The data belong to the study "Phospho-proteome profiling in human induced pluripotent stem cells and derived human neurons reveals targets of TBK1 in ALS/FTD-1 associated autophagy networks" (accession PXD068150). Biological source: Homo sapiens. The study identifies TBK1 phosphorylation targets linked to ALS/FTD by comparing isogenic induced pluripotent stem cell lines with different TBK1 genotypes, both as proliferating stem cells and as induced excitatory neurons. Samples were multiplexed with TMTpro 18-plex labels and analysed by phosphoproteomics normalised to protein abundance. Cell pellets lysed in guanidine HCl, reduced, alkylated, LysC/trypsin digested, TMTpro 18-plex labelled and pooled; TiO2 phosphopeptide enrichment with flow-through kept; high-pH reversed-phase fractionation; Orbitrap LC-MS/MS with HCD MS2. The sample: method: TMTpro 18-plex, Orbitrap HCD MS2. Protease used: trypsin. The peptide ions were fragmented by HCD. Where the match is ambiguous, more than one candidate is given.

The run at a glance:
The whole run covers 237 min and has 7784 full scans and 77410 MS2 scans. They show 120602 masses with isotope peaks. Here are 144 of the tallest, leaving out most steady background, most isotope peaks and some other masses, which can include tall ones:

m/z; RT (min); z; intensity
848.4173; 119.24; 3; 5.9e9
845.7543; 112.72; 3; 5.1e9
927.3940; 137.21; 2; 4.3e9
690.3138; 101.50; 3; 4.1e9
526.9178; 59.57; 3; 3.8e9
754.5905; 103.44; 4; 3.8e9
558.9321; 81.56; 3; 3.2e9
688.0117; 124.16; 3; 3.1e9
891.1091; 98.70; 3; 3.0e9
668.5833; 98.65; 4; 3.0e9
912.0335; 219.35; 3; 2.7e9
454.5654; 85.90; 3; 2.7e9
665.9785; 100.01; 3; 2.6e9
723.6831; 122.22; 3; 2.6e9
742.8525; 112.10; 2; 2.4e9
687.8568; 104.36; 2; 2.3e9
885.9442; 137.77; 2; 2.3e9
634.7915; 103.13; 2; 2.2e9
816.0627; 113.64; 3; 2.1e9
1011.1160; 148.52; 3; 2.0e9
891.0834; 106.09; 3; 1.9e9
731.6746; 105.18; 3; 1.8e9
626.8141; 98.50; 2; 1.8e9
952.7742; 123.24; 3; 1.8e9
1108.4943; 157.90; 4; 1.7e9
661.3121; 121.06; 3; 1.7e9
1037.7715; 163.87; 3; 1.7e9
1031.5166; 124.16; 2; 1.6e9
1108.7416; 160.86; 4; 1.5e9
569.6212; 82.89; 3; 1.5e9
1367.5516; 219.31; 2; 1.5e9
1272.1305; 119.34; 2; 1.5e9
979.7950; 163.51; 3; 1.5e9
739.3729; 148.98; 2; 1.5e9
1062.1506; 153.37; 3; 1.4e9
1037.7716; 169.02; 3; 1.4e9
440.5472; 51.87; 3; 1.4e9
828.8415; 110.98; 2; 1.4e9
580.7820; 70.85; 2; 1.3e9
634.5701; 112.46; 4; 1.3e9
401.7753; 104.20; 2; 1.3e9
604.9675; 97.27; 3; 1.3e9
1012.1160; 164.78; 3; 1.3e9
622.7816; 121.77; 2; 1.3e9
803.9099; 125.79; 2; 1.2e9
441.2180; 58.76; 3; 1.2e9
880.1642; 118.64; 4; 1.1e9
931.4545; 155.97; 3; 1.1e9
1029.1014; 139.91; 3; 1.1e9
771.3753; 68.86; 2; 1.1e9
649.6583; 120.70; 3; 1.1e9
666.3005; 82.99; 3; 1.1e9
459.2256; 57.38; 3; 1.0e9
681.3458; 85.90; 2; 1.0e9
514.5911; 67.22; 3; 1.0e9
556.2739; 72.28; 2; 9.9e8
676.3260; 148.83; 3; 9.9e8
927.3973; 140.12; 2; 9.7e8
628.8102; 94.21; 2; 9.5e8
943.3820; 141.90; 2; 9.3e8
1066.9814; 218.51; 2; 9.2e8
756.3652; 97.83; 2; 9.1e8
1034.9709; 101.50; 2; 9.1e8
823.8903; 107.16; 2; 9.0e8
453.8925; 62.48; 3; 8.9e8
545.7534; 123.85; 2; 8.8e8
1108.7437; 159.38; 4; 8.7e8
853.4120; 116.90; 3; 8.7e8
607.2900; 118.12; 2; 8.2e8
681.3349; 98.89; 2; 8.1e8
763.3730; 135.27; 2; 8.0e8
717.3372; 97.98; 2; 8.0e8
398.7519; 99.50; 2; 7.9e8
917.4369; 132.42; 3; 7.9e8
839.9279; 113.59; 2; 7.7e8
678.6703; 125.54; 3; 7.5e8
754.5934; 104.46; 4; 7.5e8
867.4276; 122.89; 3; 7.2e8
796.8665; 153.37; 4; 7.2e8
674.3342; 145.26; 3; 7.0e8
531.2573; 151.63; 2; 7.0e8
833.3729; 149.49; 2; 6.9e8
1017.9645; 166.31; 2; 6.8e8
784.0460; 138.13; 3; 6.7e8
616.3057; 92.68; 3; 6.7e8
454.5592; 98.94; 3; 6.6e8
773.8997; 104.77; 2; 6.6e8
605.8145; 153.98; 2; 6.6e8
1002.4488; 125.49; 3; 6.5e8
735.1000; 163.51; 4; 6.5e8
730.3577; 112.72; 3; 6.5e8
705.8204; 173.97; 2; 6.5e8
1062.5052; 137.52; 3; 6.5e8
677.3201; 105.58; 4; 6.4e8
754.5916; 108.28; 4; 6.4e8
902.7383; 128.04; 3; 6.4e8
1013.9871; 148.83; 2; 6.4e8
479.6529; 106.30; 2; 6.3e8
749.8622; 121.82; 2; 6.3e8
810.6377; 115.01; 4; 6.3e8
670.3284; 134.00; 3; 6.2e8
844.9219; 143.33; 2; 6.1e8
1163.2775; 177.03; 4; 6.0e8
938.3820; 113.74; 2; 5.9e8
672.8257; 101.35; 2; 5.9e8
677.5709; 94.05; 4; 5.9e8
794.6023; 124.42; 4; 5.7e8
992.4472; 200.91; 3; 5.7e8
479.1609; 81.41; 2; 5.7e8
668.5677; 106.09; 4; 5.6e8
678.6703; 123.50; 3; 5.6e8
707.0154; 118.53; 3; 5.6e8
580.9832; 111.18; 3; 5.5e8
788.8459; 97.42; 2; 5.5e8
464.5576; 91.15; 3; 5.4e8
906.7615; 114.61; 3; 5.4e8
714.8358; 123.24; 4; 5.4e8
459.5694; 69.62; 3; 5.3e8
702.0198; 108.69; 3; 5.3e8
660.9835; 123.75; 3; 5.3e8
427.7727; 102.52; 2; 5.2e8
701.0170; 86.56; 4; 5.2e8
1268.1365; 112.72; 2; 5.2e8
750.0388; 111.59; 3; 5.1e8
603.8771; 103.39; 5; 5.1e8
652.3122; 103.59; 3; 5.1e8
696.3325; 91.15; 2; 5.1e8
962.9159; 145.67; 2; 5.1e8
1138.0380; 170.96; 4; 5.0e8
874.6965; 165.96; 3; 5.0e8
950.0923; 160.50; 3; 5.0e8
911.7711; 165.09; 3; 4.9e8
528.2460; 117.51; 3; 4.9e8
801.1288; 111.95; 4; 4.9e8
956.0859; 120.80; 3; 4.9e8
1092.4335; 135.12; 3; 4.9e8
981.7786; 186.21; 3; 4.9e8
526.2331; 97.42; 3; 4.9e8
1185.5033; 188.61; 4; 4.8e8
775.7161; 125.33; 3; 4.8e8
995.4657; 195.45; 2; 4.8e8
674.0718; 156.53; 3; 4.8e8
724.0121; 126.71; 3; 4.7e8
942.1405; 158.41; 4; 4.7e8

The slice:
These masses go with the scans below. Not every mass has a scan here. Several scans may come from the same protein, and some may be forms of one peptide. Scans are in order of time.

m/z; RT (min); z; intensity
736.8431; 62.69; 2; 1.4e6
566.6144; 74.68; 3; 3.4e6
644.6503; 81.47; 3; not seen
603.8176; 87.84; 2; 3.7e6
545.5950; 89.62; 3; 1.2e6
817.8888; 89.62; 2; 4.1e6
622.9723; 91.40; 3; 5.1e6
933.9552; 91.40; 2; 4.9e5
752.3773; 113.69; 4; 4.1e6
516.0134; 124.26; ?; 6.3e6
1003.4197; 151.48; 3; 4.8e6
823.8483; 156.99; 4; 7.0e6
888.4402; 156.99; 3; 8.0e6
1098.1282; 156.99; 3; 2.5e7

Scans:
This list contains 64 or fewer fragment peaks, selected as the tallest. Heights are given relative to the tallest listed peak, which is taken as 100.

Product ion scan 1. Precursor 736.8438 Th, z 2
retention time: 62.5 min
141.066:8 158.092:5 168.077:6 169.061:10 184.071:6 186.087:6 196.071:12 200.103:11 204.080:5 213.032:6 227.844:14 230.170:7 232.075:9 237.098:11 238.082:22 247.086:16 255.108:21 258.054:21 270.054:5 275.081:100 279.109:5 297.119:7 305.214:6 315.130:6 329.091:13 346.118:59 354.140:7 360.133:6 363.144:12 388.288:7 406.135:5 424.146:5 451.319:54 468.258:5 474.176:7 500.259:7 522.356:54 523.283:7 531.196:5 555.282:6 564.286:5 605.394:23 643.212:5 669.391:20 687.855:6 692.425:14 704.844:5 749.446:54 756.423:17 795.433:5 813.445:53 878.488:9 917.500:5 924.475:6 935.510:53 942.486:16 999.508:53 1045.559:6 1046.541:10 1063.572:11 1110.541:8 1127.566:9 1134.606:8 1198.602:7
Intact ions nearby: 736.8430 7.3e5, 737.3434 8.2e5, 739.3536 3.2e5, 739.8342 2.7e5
Peak identities: 451.32 y1+ +K[TMTpro]; 522.36 y2+ +A; 669.39 y3+ +M[Oxidation]; 756.42 y4+ +S; 813.45 y5+ +G; 942.49 y6+ +E; 999.51 y7+ +G; 500.26 y7++; 1127.57 y8+ +Q; 564.29 y8++; 1198.60 y9+ +A; 275.08 b2+ +NC[Carbamidomethyl]; 346.12 b3+ +A; 474.18 b4+ +Q; 531.20 b5+ +G; 605.39 y3-CH4SO+; 692.43 y4-CH4SO+; 749.45 y5-CH4SO+; 795.43 y5-H2O+; 878.49 y6-CH4SO+; 924.48 y6-H2O+; 935.51 y7-CH4SO+; 468.26 y7-CH4SO++; 1063.57 y8-CH4SO+; 1110.54 y8-NH3+; 555.28 y8-H2O++; 1134.61 y9-CH4SO+; 258.05 b2-NH3+; 329.09 b3-NH3+; 643.21 b6-NH3+; 247.09 a2+; 704.84 precursor-CH4SO++; 158.09 internal QG-CO; 186.09 internal QG; 200.10 internal AQ; 204.08 internal C[Carbamidomethyl]A-CO; 232.08 internal C[Carbamidomethyl]A; 297.12 internal QGE-H2O; 315.13 internal QGE; 360.13 internal C[Carbamidomethyl]AQ; 305.21 cleaved tag
Best candidate: NC[Carbamidomethyl]AQGEGSM[Oxidation]AK[TMTpro]
Posterior probability: 99%

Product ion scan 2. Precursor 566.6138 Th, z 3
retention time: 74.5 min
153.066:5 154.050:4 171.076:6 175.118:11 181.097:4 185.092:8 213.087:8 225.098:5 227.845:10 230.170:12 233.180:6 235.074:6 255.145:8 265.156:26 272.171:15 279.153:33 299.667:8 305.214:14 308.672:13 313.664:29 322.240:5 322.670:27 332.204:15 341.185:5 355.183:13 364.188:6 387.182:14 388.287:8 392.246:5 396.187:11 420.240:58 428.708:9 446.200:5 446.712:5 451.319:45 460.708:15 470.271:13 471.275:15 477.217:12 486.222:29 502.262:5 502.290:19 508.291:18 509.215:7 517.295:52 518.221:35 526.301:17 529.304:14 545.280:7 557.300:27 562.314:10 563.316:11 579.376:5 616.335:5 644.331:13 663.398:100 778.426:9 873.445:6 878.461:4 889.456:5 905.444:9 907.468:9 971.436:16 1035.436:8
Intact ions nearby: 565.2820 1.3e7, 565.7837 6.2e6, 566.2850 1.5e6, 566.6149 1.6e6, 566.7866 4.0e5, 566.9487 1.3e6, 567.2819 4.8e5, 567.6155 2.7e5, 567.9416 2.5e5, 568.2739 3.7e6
Peak identities: 451.32 y1+ +K[TMTpro]; 663.40 y3+ +PD; 332.20 y3++; 778.43 y4+ +D; 907.47 y5+ +E; 420.24 b1+ +[TMTpro]-D; 557.30 b2+ +H; 279.15 b2++; 644.33 b3+ +S; 322.67 b3++; 396.19 b4++ +M[Oxidation]; 460.71 b5++ +E; 1035.44 b6+ +D; 518.22 b6++; 889.46 y5-H2O+; 313.66 b3-H2O++; 387.18 b4-H2O++; 971.44 b6-CH4SO+; 509.22 b6-H2O++; 392.25 a1+; 529.30 a2+; 616.34 a3+; 545.28 precursor-CH4SO+++; 185.09 internal DP-CO; 213.09 internal DP; 225.10 internal HS; 235.07 internal SM[Oxidation]; 305.21 cleaved tag
Best candidate: [TMTpro]-DHSM[Oxidation]EDPDK[TMTpro]
Posterior probability: 99%

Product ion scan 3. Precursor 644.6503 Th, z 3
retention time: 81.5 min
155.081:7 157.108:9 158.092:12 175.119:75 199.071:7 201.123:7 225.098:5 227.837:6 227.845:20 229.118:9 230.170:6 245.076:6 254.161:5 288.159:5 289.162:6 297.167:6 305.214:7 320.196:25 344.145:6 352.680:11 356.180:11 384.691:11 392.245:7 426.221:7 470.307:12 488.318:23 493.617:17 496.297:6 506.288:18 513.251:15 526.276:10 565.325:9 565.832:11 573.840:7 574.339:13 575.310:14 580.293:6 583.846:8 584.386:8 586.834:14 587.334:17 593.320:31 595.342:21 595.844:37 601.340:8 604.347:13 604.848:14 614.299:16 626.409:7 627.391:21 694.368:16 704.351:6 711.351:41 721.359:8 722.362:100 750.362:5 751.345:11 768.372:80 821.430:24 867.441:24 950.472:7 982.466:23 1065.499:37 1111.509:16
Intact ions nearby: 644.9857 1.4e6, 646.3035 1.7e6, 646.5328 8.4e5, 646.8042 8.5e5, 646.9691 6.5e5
Peak identities: 175.12 y1+ +R; 289.16 y2+ +N; 426.22 y3+ +H; 513.25 y4+ +S; 614.30 y5+ +T; 711.35 y6+ +P; 356.18 y6++; 768.37 y7+ +G; 384.69 y7++; 867.44 y8+ +V; 982.47 y9+ +D; 1111.51 y10+ +E; 392.25 b1+ +[TMTpro]-S; 506.29 b2+ +N; 593.32 b3+ +S; 722.36 b4+ +E; 821.43 b5+ +V; 950.47 b6+ +E; 1065.50 b7+ +D; 157.11 y1-H2O+; 158.09 y1-NH3+; 750.36 y7-H2O+; 751.35 y7-NH3+; 575.31 b3-H2O+; 704.35 b4-H2O+; 565.33 a3+; 694.37 a4+; 155.08 internal GP; 201.12 internal EV-CO; 225.10 internal SH; 229.12 internal EV; 245.08 internal ED; 344.15 internal VED; 305.21 cleaved tag
Best candidate: [TMTpro]-SNSEVEDVGPTSHNR
Posterior probability: 99%

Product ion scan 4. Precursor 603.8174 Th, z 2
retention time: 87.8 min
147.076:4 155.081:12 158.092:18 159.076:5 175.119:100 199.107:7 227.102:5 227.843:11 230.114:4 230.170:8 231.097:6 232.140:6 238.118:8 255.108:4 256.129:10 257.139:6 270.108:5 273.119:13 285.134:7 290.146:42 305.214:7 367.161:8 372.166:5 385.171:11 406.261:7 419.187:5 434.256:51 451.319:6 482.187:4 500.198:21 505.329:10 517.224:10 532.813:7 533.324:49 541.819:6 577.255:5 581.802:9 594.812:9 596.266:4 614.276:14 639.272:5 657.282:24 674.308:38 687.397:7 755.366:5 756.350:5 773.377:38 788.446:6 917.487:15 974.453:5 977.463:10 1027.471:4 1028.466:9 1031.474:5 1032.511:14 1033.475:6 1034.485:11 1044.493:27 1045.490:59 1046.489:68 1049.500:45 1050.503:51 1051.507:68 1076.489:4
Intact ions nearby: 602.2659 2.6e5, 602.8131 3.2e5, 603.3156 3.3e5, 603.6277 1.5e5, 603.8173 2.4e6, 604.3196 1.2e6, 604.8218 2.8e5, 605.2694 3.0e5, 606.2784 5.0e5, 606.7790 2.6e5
Peak identities: 175.12 y1+ +R; 290.15 y2+ +D; 419.19 y3+ +E; 577.26 y5+ +GT; 674.31 y6+ +P; 773.38 y7+ +V; 434.26 b1+ +[TMTpro]-E; 533.32 b2+ +V; 687.40 b4+ +PG; 788.45 b5+ +T; 917.49 b6+ +E; 1032.51 b7+ +D; 158.09 y1-NH3+; 273.12 y2-NH3+; 657.28 y6-NH3+; 755.37 y7-H2O+; 756.35 y7-NH3+; 406.26 a1+; 505.33 a2+; 594.81 precursor-H2O++; 155.08 internal PG; 159.08 internal GT; 231.10 internal TE; 238.12 internal PGT-H2O; 256.13 internal PGT; 385.17 internal PGTE; 500.20 internal PGTED; 305.21 cleaved tag
Best candidate: [TMTpro]-EVPGTEDR
Posterior probability: 99%

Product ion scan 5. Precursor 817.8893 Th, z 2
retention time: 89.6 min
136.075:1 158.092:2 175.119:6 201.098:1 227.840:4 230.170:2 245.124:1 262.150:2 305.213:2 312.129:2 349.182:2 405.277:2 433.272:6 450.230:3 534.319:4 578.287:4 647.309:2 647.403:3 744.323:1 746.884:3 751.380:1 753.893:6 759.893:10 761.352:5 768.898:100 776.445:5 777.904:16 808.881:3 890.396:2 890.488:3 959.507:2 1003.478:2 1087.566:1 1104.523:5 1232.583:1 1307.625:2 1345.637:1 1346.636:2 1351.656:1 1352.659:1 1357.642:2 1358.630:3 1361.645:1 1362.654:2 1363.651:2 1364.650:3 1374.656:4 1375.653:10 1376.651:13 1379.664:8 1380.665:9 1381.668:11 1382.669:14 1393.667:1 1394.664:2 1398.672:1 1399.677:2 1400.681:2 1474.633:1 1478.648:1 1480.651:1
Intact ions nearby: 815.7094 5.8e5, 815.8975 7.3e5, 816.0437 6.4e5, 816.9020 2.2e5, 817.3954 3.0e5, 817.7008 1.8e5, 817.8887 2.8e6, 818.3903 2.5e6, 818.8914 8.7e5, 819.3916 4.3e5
Peak identities: 175.12 y1+ +R; 262.15 y2+ +S; 349.18 y3+ +S; 450.23 y4+ +T; 578.29 y5+ +Q; 433.27 b1+ +[TMTpro]-Q; 534.32 b2+ +T; 647.40 b3+ +L; 776.45 b4+ +E; 890.49 b5+ +N; 158.09 y1-NH3+; 245.12 y2-NH3+; 647.31 y6-H3PO4+; 761.35 y7-H3PO4+; 890.40 y8-H3PO4+; 1003.48 y9-H3PO4+; 1104.52 y10-H3PO4+; 959.51 b6-H3PO4+; 1087.57 b7-H3PO4+; 405.28 a1+; 768.90 precursor-H3PO4++; 808.88 precursor-H2O++; 305.21 cleaved tag
Best candidate: [TMTpro]-QTLENS[Phospho]QTSSR
Posterior probability: 99%

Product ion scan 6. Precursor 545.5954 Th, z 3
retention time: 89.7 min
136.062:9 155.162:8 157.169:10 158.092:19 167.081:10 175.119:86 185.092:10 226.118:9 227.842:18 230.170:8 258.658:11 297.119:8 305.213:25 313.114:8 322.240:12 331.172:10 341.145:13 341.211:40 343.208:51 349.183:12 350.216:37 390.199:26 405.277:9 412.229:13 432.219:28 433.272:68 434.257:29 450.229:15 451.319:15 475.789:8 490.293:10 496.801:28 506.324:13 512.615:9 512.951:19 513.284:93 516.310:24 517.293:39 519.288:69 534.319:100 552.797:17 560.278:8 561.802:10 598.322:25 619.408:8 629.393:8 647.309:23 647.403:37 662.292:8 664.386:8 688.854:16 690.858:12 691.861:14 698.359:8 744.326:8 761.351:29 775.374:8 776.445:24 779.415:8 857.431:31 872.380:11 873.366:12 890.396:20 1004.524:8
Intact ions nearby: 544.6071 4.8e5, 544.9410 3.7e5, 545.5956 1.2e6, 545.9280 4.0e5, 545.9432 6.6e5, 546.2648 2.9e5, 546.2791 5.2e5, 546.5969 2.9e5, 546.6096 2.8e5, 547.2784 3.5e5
Same neutral mass as scan 5, at another charge and at about the same time. Shared peaks include that scan's b1+, b2+, b3+, b4+, y1+, y3+ and y4+.
Peak identities: 175.12 y1+ +R; 349.18 y3+ +SS; 450.23 y4+ +T; 433.27 b1+ +[TMTpro]-Q; 534.32 b2+ +T; 647.40 b3+ +L; 776.45 b4+ +E; 158.09 y1-NH3+; 331.17 y3-H2O+; 432.22 y4-H2O+; 560.28 y5-H2O+; 647.31 y6-H3PO4+; 761.35 y7-H3PO4+; 890.40 y8-H3PO4+; 516.31 b2-H2O+; 517.29 b2-NH3+; 629.39 b3-H2O+; 405.28 a1+; 506.32 a2+; 619.41 a3+; 305.21 cleaved tag
Best candidate: [TMTpro]-QTLENS[Phospho]QTSSR
Posterior probability: 60%
Alternatives: [TMTpro]-QTLENSQT[Phospho]SSR - 25%; [TMTpro]-QTLENSQTSS[Phospho]R - 10%

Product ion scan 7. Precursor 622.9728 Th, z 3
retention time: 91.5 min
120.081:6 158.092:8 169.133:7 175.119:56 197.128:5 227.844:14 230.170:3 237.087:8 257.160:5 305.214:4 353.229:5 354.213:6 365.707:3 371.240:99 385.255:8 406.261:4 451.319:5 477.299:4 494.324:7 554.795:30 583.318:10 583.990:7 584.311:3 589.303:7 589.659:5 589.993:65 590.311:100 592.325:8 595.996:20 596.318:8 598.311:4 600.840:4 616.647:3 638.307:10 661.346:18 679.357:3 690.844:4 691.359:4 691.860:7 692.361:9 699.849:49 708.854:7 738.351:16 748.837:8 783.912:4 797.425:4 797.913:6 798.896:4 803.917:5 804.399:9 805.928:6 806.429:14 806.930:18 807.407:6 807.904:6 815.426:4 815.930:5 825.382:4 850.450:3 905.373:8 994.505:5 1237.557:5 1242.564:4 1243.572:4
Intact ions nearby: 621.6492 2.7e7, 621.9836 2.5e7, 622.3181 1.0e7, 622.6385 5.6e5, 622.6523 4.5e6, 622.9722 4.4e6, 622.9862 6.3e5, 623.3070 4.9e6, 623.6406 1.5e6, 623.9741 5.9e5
Peak identities: 175.12 y1+ +R; 371.24 y3+ +PV; 583.32 y5+ +PD; 554.80 y11++; 406.26 b1+ +[TMTpro]-T; 477.30 b2+ +A; 592.33 b3+ +N[Deamidated]; 748.84 b12++; 158.09 y1-NH3+; 257.16 y2-NH3+; 353.23 y3-H2O+; 354.21 y3-NH3+; 850.45 y8-NH3+; 994.51 y10-NH3+; 589.30 y12-H3PO4++; 661.35 b4-H3PO4+; 815.43 b6-H3PO4+; 699.85 b12-H3PO4++; 797.91 b14-H3PO4++; 590.31 precursor-H3PO4+++; 169.13 internal PV-CO; 197.13 internal PV; 305.21 cleaved tag
Best candidate: [TMTpro]-TAN[Deamidated]S[Phospho]PGSGARPDPVR
Posterior probability: 90%

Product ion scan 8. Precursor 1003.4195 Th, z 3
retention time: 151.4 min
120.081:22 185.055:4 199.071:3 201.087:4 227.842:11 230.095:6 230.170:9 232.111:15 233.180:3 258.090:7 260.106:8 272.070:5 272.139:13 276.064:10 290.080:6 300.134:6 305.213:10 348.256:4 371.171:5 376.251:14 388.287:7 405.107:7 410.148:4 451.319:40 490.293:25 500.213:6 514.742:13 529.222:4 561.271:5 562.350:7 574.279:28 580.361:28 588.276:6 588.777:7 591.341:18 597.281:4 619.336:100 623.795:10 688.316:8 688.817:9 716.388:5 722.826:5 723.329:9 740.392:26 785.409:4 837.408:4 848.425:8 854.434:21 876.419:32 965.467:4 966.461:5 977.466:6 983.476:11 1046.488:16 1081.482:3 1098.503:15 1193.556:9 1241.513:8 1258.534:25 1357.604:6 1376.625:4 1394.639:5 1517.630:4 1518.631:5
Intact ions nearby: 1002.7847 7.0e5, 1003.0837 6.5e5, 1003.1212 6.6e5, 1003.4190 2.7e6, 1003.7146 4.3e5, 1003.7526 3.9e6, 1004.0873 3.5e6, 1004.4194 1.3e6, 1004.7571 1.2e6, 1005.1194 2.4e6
Peak identities: 451.32 y1+ +K[TMTpro]; 580.36 y2+ +E; 740.39 y3+ +C[Carbamidomethyl]; 854.43 y4+ +N; 983.48 y5+ +E; 1098.50 y6+ +D; 1258.53 y7+ +C[Carbamidomethyl]; 1357.60 y8+ +V; 1517.63 y9+ +C[Carbamidomethyl]; 376.25 b1+ +[TMTpro]-A; 490.29 b2+ +N; 619.34 b3+ +E; 716.39 b4+ +P; 876.42 b5+ +C[Carbamidomethyl]; 977.47 b6+ +T; 562.35 y2-H2O+; 837.41 y4-NH3+; 965.47 y5-H2O+; 1081.48 y6-NH3+; 1241.51 y7-NH3+; 1046.49 b7-H3PO4+; 1193.56 b8-H3PO4+; 348.26 a1+; 591.34 a3+; 848.43 a5+; 201.09 internal AE; 230.10 internal PC[Carbamidomethyl]-CO; 232.11 internal C[Carbamidomethyl]V-CO; 258.09 internal PC[Carbamidomethyl]; 260.11 internal C[Carbamidomethyl]V; 272.07 internal EC[Carbamidomethyl]-H2O; 276.06 internal C[Carbamidomethyl]D; 290.08 internal EC[Carbamidomethyl]; 405.11 internal C[Carbamidomethyl]DE; 120.08 immonium F; 305.21 cleaved tag; 1518.63 y9+ M+1
Best candidate: [TMTpro]-ANEPC[Carbamidomethyl]TS[Phospho]FAEC[Carbamidomethyl]VC[Carbamidomethyl]DENC[Carbamidomethyl]EK[TMTpro]
Posterior probability: 95%

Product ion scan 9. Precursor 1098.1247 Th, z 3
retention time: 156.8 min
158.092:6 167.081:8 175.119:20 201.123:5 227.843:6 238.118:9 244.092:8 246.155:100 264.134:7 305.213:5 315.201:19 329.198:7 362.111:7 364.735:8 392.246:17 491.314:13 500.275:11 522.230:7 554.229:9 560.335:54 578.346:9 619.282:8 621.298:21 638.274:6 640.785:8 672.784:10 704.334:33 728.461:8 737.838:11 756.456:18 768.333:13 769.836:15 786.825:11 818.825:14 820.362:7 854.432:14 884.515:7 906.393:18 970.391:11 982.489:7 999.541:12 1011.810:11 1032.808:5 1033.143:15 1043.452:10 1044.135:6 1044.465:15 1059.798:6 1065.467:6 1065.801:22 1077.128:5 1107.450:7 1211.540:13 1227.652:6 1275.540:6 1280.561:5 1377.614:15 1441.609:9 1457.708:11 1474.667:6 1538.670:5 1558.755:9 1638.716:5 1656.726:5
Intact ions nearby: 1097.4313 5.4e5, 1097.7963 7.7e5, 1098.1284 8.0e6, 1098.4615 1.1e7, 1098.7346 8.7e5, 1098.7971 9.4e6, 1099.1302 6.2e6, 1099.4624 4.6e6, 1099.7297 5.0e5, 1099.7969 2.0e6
Peak identities: 175.12 y1+ +R; 246.16 y2+ +A; 621.30 y5+ +PYD; 768.33 y6+ +M[Oxidation]; 970.39 y8+ +SD; 1107.45 y9+ +H; 554.23 y9++; 1275.54 y11+ +PA; 638.27 y11++; 818.83 y14++ +PPS[Phospho]; 392.25 b1+ +[TMTpro]-S; 491.31 b2+ +V; 854.43 b5+ +S[Phospho]PV; 982.49 b6+ +Q; 1656.73 b12+; 158.09 y1-NH3+; 704.33 y6-CH4SO+; 906.39 y8-CH4SO+; 1043.45 y9-CH4SO+; 522.23 y9-CH4SO++; 1211.54 y11-CH4SO+; 672.78 y12-H3PO4++; 1441.61 y13-H3PO4+; 769.84 y14-H3PO4++; 786.83 y14-CH4SO++; 820.36 y15-H3PO4++; 560.34 b3-H3PO4+; 756.46 b5-H3PO4+; 884.52 b6-H3PO4+; 999.54 b7-H3PO4+; 1227.65 b9-H3PO4+; 1457.71 b11-H3PO4+; 1558.76 b12-H3PO4+; 1638.72 b12-H2O+; 1065.47 precursor-H3PO4+++; 244.09 internal QD; 362.11 internal PPS[Phospho]; 305.21 cleaved tag
Best candidate: [TMTpro]-SVS[Phospho]PVQDLDDDTPPS[Phospho]PAHSDM[Oxidation]PYDAR
Posterior probability: 99%

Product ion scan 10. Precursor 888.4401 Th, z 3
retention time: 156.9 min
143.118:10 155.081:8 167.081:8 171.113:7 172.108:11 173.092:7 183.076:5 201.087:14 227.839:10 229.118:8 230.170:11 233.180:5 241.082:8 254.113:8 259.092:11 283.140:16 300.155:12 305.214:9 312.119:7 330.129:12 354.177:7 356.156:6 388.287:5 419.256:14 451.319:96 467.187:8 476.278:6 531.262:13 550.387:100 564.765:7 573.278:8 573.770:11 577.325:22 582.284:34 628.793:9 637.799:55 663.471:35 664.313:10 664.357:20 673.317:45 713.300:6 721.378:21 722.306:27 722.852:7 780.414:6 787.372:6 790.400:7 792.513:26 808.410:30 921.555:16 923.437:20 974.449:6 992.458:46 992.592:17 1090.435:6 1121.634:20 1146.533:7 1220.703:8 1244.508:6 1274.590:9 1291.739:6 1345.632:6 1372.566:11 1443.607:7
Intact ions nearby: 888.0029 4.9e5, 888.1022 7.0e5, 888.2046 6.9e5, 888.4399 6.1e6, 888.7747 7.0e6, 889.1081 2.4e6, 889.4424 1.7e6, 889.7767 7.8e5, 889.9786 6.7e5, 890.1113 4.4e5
Peak identities: 451.32 y1+ +K[TMTpro]; 550.39 y2+ +V; 663.47 y3+ +I; 792.51 y4+ +E; 921.56 y5+ +E; 992.59 y6+ +A; 1121.63 y7+ +E; 1220.70 y8+ +V; 1291.74 y9+ +A; 419.26 b1+ +[TMTpro]-N; 476.28 b2+ +G; 577.33 b3+ +T; 664.36 b4+ +S; 721.38 b5+ +G; 808.41 b6+ +S; 923.44 b7+ +D; 1090.44 b8+ +S[Phospho]; 1244.51 b10+ +PG; 1372.57 b11+ +Q; 1443.61 b12+ +A; 790.40 b6-H2O+; 992.46 b8-H3PO4+; 1146.53 b10-H3PO4+; 1274.59 b11-H3PO4+; 1345.63 b12-H3PO4+; 780.41 a6+; 143.12 internal AV-CO; 155.08 internal PG; 171.11 internal AV; 173.09 internal EA-CO; 183.08 internal EA-H2O; 201.09 internal EA; 229.12 internal VE; 241.08 internal EE-H2O; 259.09 internal EE; 283.14 internal PGQ; 300.16 internal AVE; 312.12 internal EAE-H2O; 330.13 internal EAE; 354.18 internal PGQA; 582.28 internal PGQAVE; 305.21 cleaved tag
Best candidate: [TMTpro]-NGTSGSDS[Phospho]PGQAVEAEEIVK[TMTpro]
Posterior probability: 99%

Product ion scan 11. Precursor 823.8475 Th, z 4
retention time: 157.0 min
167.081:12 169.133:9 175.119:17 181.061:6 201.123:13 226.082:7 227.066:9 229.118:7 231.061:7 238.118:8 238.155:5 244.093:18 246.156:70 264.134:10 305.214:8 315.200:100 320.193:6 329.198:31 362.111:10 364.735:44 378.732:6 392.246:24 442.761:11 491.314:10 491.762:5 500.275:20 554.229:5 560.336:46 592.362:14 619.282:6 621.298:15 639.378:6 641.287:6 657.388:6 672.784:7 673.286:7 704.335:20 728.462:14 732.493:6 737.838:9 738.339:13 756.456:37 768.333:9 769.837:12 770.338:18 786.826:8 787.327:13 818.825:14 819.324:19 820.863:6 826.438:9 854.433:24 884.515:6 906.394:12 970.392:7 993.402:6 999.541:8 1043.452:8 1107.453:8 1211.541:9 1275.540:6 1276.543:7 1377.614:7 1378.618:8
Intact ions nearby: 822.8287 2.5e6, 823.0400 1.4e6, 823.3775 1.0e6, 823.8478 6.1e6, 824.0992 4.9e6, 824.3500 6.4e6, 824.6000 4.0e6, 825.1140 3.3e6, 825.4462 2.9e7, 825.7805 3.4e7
Same neutral mass as scan 9, at another charge and at about the same time. The peaks in common include scan 9's y2+, y5+, y6+, y8+, y9+, y9++, y11+ and y14++.
Peak identities: 175.12 y1+ +R; 246.16 y2+ +A; 621.30 y5+ +PYD; 768.33 y6+ +M[Oxidation]; 970.39 y8+ +SD; 1107.45 y9+ +H; 554.23 y9++; 1275.54 y11+ +PA; 818.83 y14++ +PPS[Phospho]; 392.25 b1+ +[TMTpro]-S; 491.31 b2+ +V; 854.43 b5+ +S[Phospho]PV; 704.34 y6-CH4SO+; 906.39 y8-CH4SO+; 1043.45 y9-CH4SO+; 1211.54 y11-CH4SO+; 672.78 y12-H3PO4++; 769.84 y14-H3PO4++; 786.83 y14-CH4SO++; 560.34 b3-H3PO4+; 657.39 b4-H3PO4+; 756.46 b5-H3PO4+; 884.52 b6-H3PO4+; 999.54 b7-H3PO4+; 826.44 a5+; 362.11 internal PPS[Phospho]; 305.21 cleaved tag; 673.29 y12-H3PO4++ M+1; 770.34 y14-H3PO4++ M+1; 787.33 y14-CH4SO++ M+1; 819.32 y14++ M+1; 1276.54 y11+ M+1
Best candidate: [TMTpro]-SVS[Phospho]PVQDLDDDTPPS[Phospho]PAHSDM[Oxidation]PYDAR
Posterior probability: 99%

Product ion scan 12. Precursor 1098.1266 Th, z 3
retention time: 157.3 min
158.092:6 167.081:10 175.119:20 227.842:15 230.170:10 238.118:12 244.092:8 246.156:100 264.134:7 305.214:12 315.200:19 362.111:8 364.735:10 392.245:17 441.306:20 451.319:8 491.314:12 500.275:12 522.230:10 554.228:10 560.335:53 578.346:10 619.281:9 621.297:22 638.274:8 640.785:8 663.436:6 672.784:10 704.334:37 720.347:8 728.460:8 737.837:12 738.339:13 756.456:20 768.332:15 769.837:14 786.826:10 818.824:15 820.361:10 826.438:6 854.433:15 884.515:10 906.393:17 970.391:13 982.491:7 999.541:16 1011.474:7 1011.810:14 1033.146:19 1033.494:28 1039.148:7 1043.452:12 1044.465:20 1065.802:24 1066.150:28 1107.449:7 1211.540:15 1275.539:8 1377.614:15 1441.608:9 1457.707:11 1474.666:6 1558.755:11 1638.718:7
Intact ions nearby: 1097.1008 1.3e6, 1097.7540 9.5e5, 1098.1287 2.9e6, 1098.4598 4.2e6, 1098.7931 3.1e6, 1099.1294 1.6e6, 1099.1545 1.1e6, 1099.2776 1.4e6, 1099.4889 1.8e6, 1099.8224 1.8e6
Same neutral mass as scan 11, at another charge and at about the same time. The peaks in common include scan 11's y2+, y5+, y6+, y8+, y9+, y9++, y11+ and y14++.
Peak identities: 175.12 y1+ +R; 246.16 y2+ +A; 621.30 y5+ +PYD; 768.33 y6+ +M[Oxidation]; 970.39 y8+ +SD; 1107.45 y9+ +H; 554.23 y9++; 1275.54 y11+ +PA; 638.27 y11++; 818.82 y14++ +PPS[Phospho]; 392.25 b1+ +[TMTpro]-S; 491.31 b2+ +V; 854.43 b5+ +S[Phospho]PV; 982.49 b6+ +Q; 158.09 y1-NH3+; 704.33 y6-CH4SO+; 906.39 y8-CH4SO+; 1043.45 y9-CH4SO+; 522.23 y9-CH4SO++; 1211.54 y11-CH4SO+; 672.78 y12-H3PO4++; 1441.61 y13-H3PO4+; 769.84 y14-H3PO4++; 786.83 y14-CH4SO++; 820.36 y15-H3PO4++; 560.34 b3-H3PO4+; 756.46 b5-H3PO4+; 884.52 b6-H3PO4+; 999.54 b7-H3PO4+; 1457.71 b11-H3PO4+; 1558.76 b12-H3PO4+; 1638.72 b12-H2O+; 826.44 a5+; 244.09 internal QD; 362.11 internal PPS[Phospho]; 305.21 cleaved tag
Best candidate: [TMTpro]-SVS[Phospho]PVQDLDDDTPPS[Phospho]PAHSDM[Oxidation]PYDAR
Posterior probability: 99%

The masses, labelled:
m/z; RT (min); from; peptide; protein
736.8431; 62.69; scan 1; NC[Carbamidomethyl]AQGEGSM[Oxidation]AK[TMTpro]; UBE2O
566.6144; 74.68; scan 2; [TMTpro]-DHSM[Oxidation]EDPDK[TMTpro]; UBE2O
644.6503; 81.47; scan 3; [TMTpro]-SNSEVEDVGPTSHNR; DDX10
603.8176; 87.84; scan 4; [TMTpro]-EVPGTEDR; NCOA4
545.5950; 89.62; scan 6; [TMTpro]-QTLENS[Phospho]QTSSR (site uncertain); NCOA4
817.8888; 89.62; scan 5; [TMTpro]-QTLENS[Phospho]QTSSR; NCOA4
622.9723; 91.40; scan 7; [TMTpro]-TAN[Deamidated]S[Phospho]PGSGARPDPVR; DDX10
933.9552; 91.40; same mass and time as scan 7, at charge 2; [TMTpro]-TAN[Deamidated]S[Phospho]PGSGARPDPVR; DDX10
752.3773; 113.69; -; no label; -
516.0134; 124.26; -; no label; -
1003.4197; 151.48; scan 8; [TMTpro]-ANEPC[Carbamidomethyl]TS[Phospho]FAEC[Carbamidomethyl]VC[Carbamidomethyl]DENC[Carbamidomethyl]EK[TMTpro]; NCOA4
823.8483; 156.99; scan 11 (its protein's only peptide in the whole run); [TMTpro]-SVS[Phospho]PVQDLDDDTPPS[Phospho]PAHSDM[Oxidation]PYDAR; FOXN3 (rests on one peptide)
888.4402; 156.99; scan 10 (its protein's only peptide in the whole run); [TMTpro]-NGTSGSDS[Phospho]PGQAVEAEEIVK[TMTpro]; CTDSPL2 (rests on one peptide)
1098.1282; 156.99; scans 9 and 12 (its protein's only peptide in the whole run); [TMTpro]-SVS[Phospho]PVQDLDDDTPPS[Phospho]PAHSDM[Oxidation]PYDAR; FOXN3 (rests on one peptide)

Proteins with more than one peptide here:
- Scans 1 and 2: 2 peptides of (E3-independent) E2 ubiquitin-conjugating enzyme (UBE2O, Q9C0C9). These scans cover residues 374-384 and 409-417 of its 1292 residues.
- Scans 3 and 7: 2 peptides of Probable ATP-dependent RNA helicase DDX10 (DDX10, Q13206). These scans cover residues 4-18 and 829-843 of its 875 residues.
- Scans 4, 5, 6 and 8: 3 peptides of Nuclear receptor coactivator 4 (NCOA4, Q13772). These scans cover residues 232-242, 406-424 and 510-517 of its 614 residues.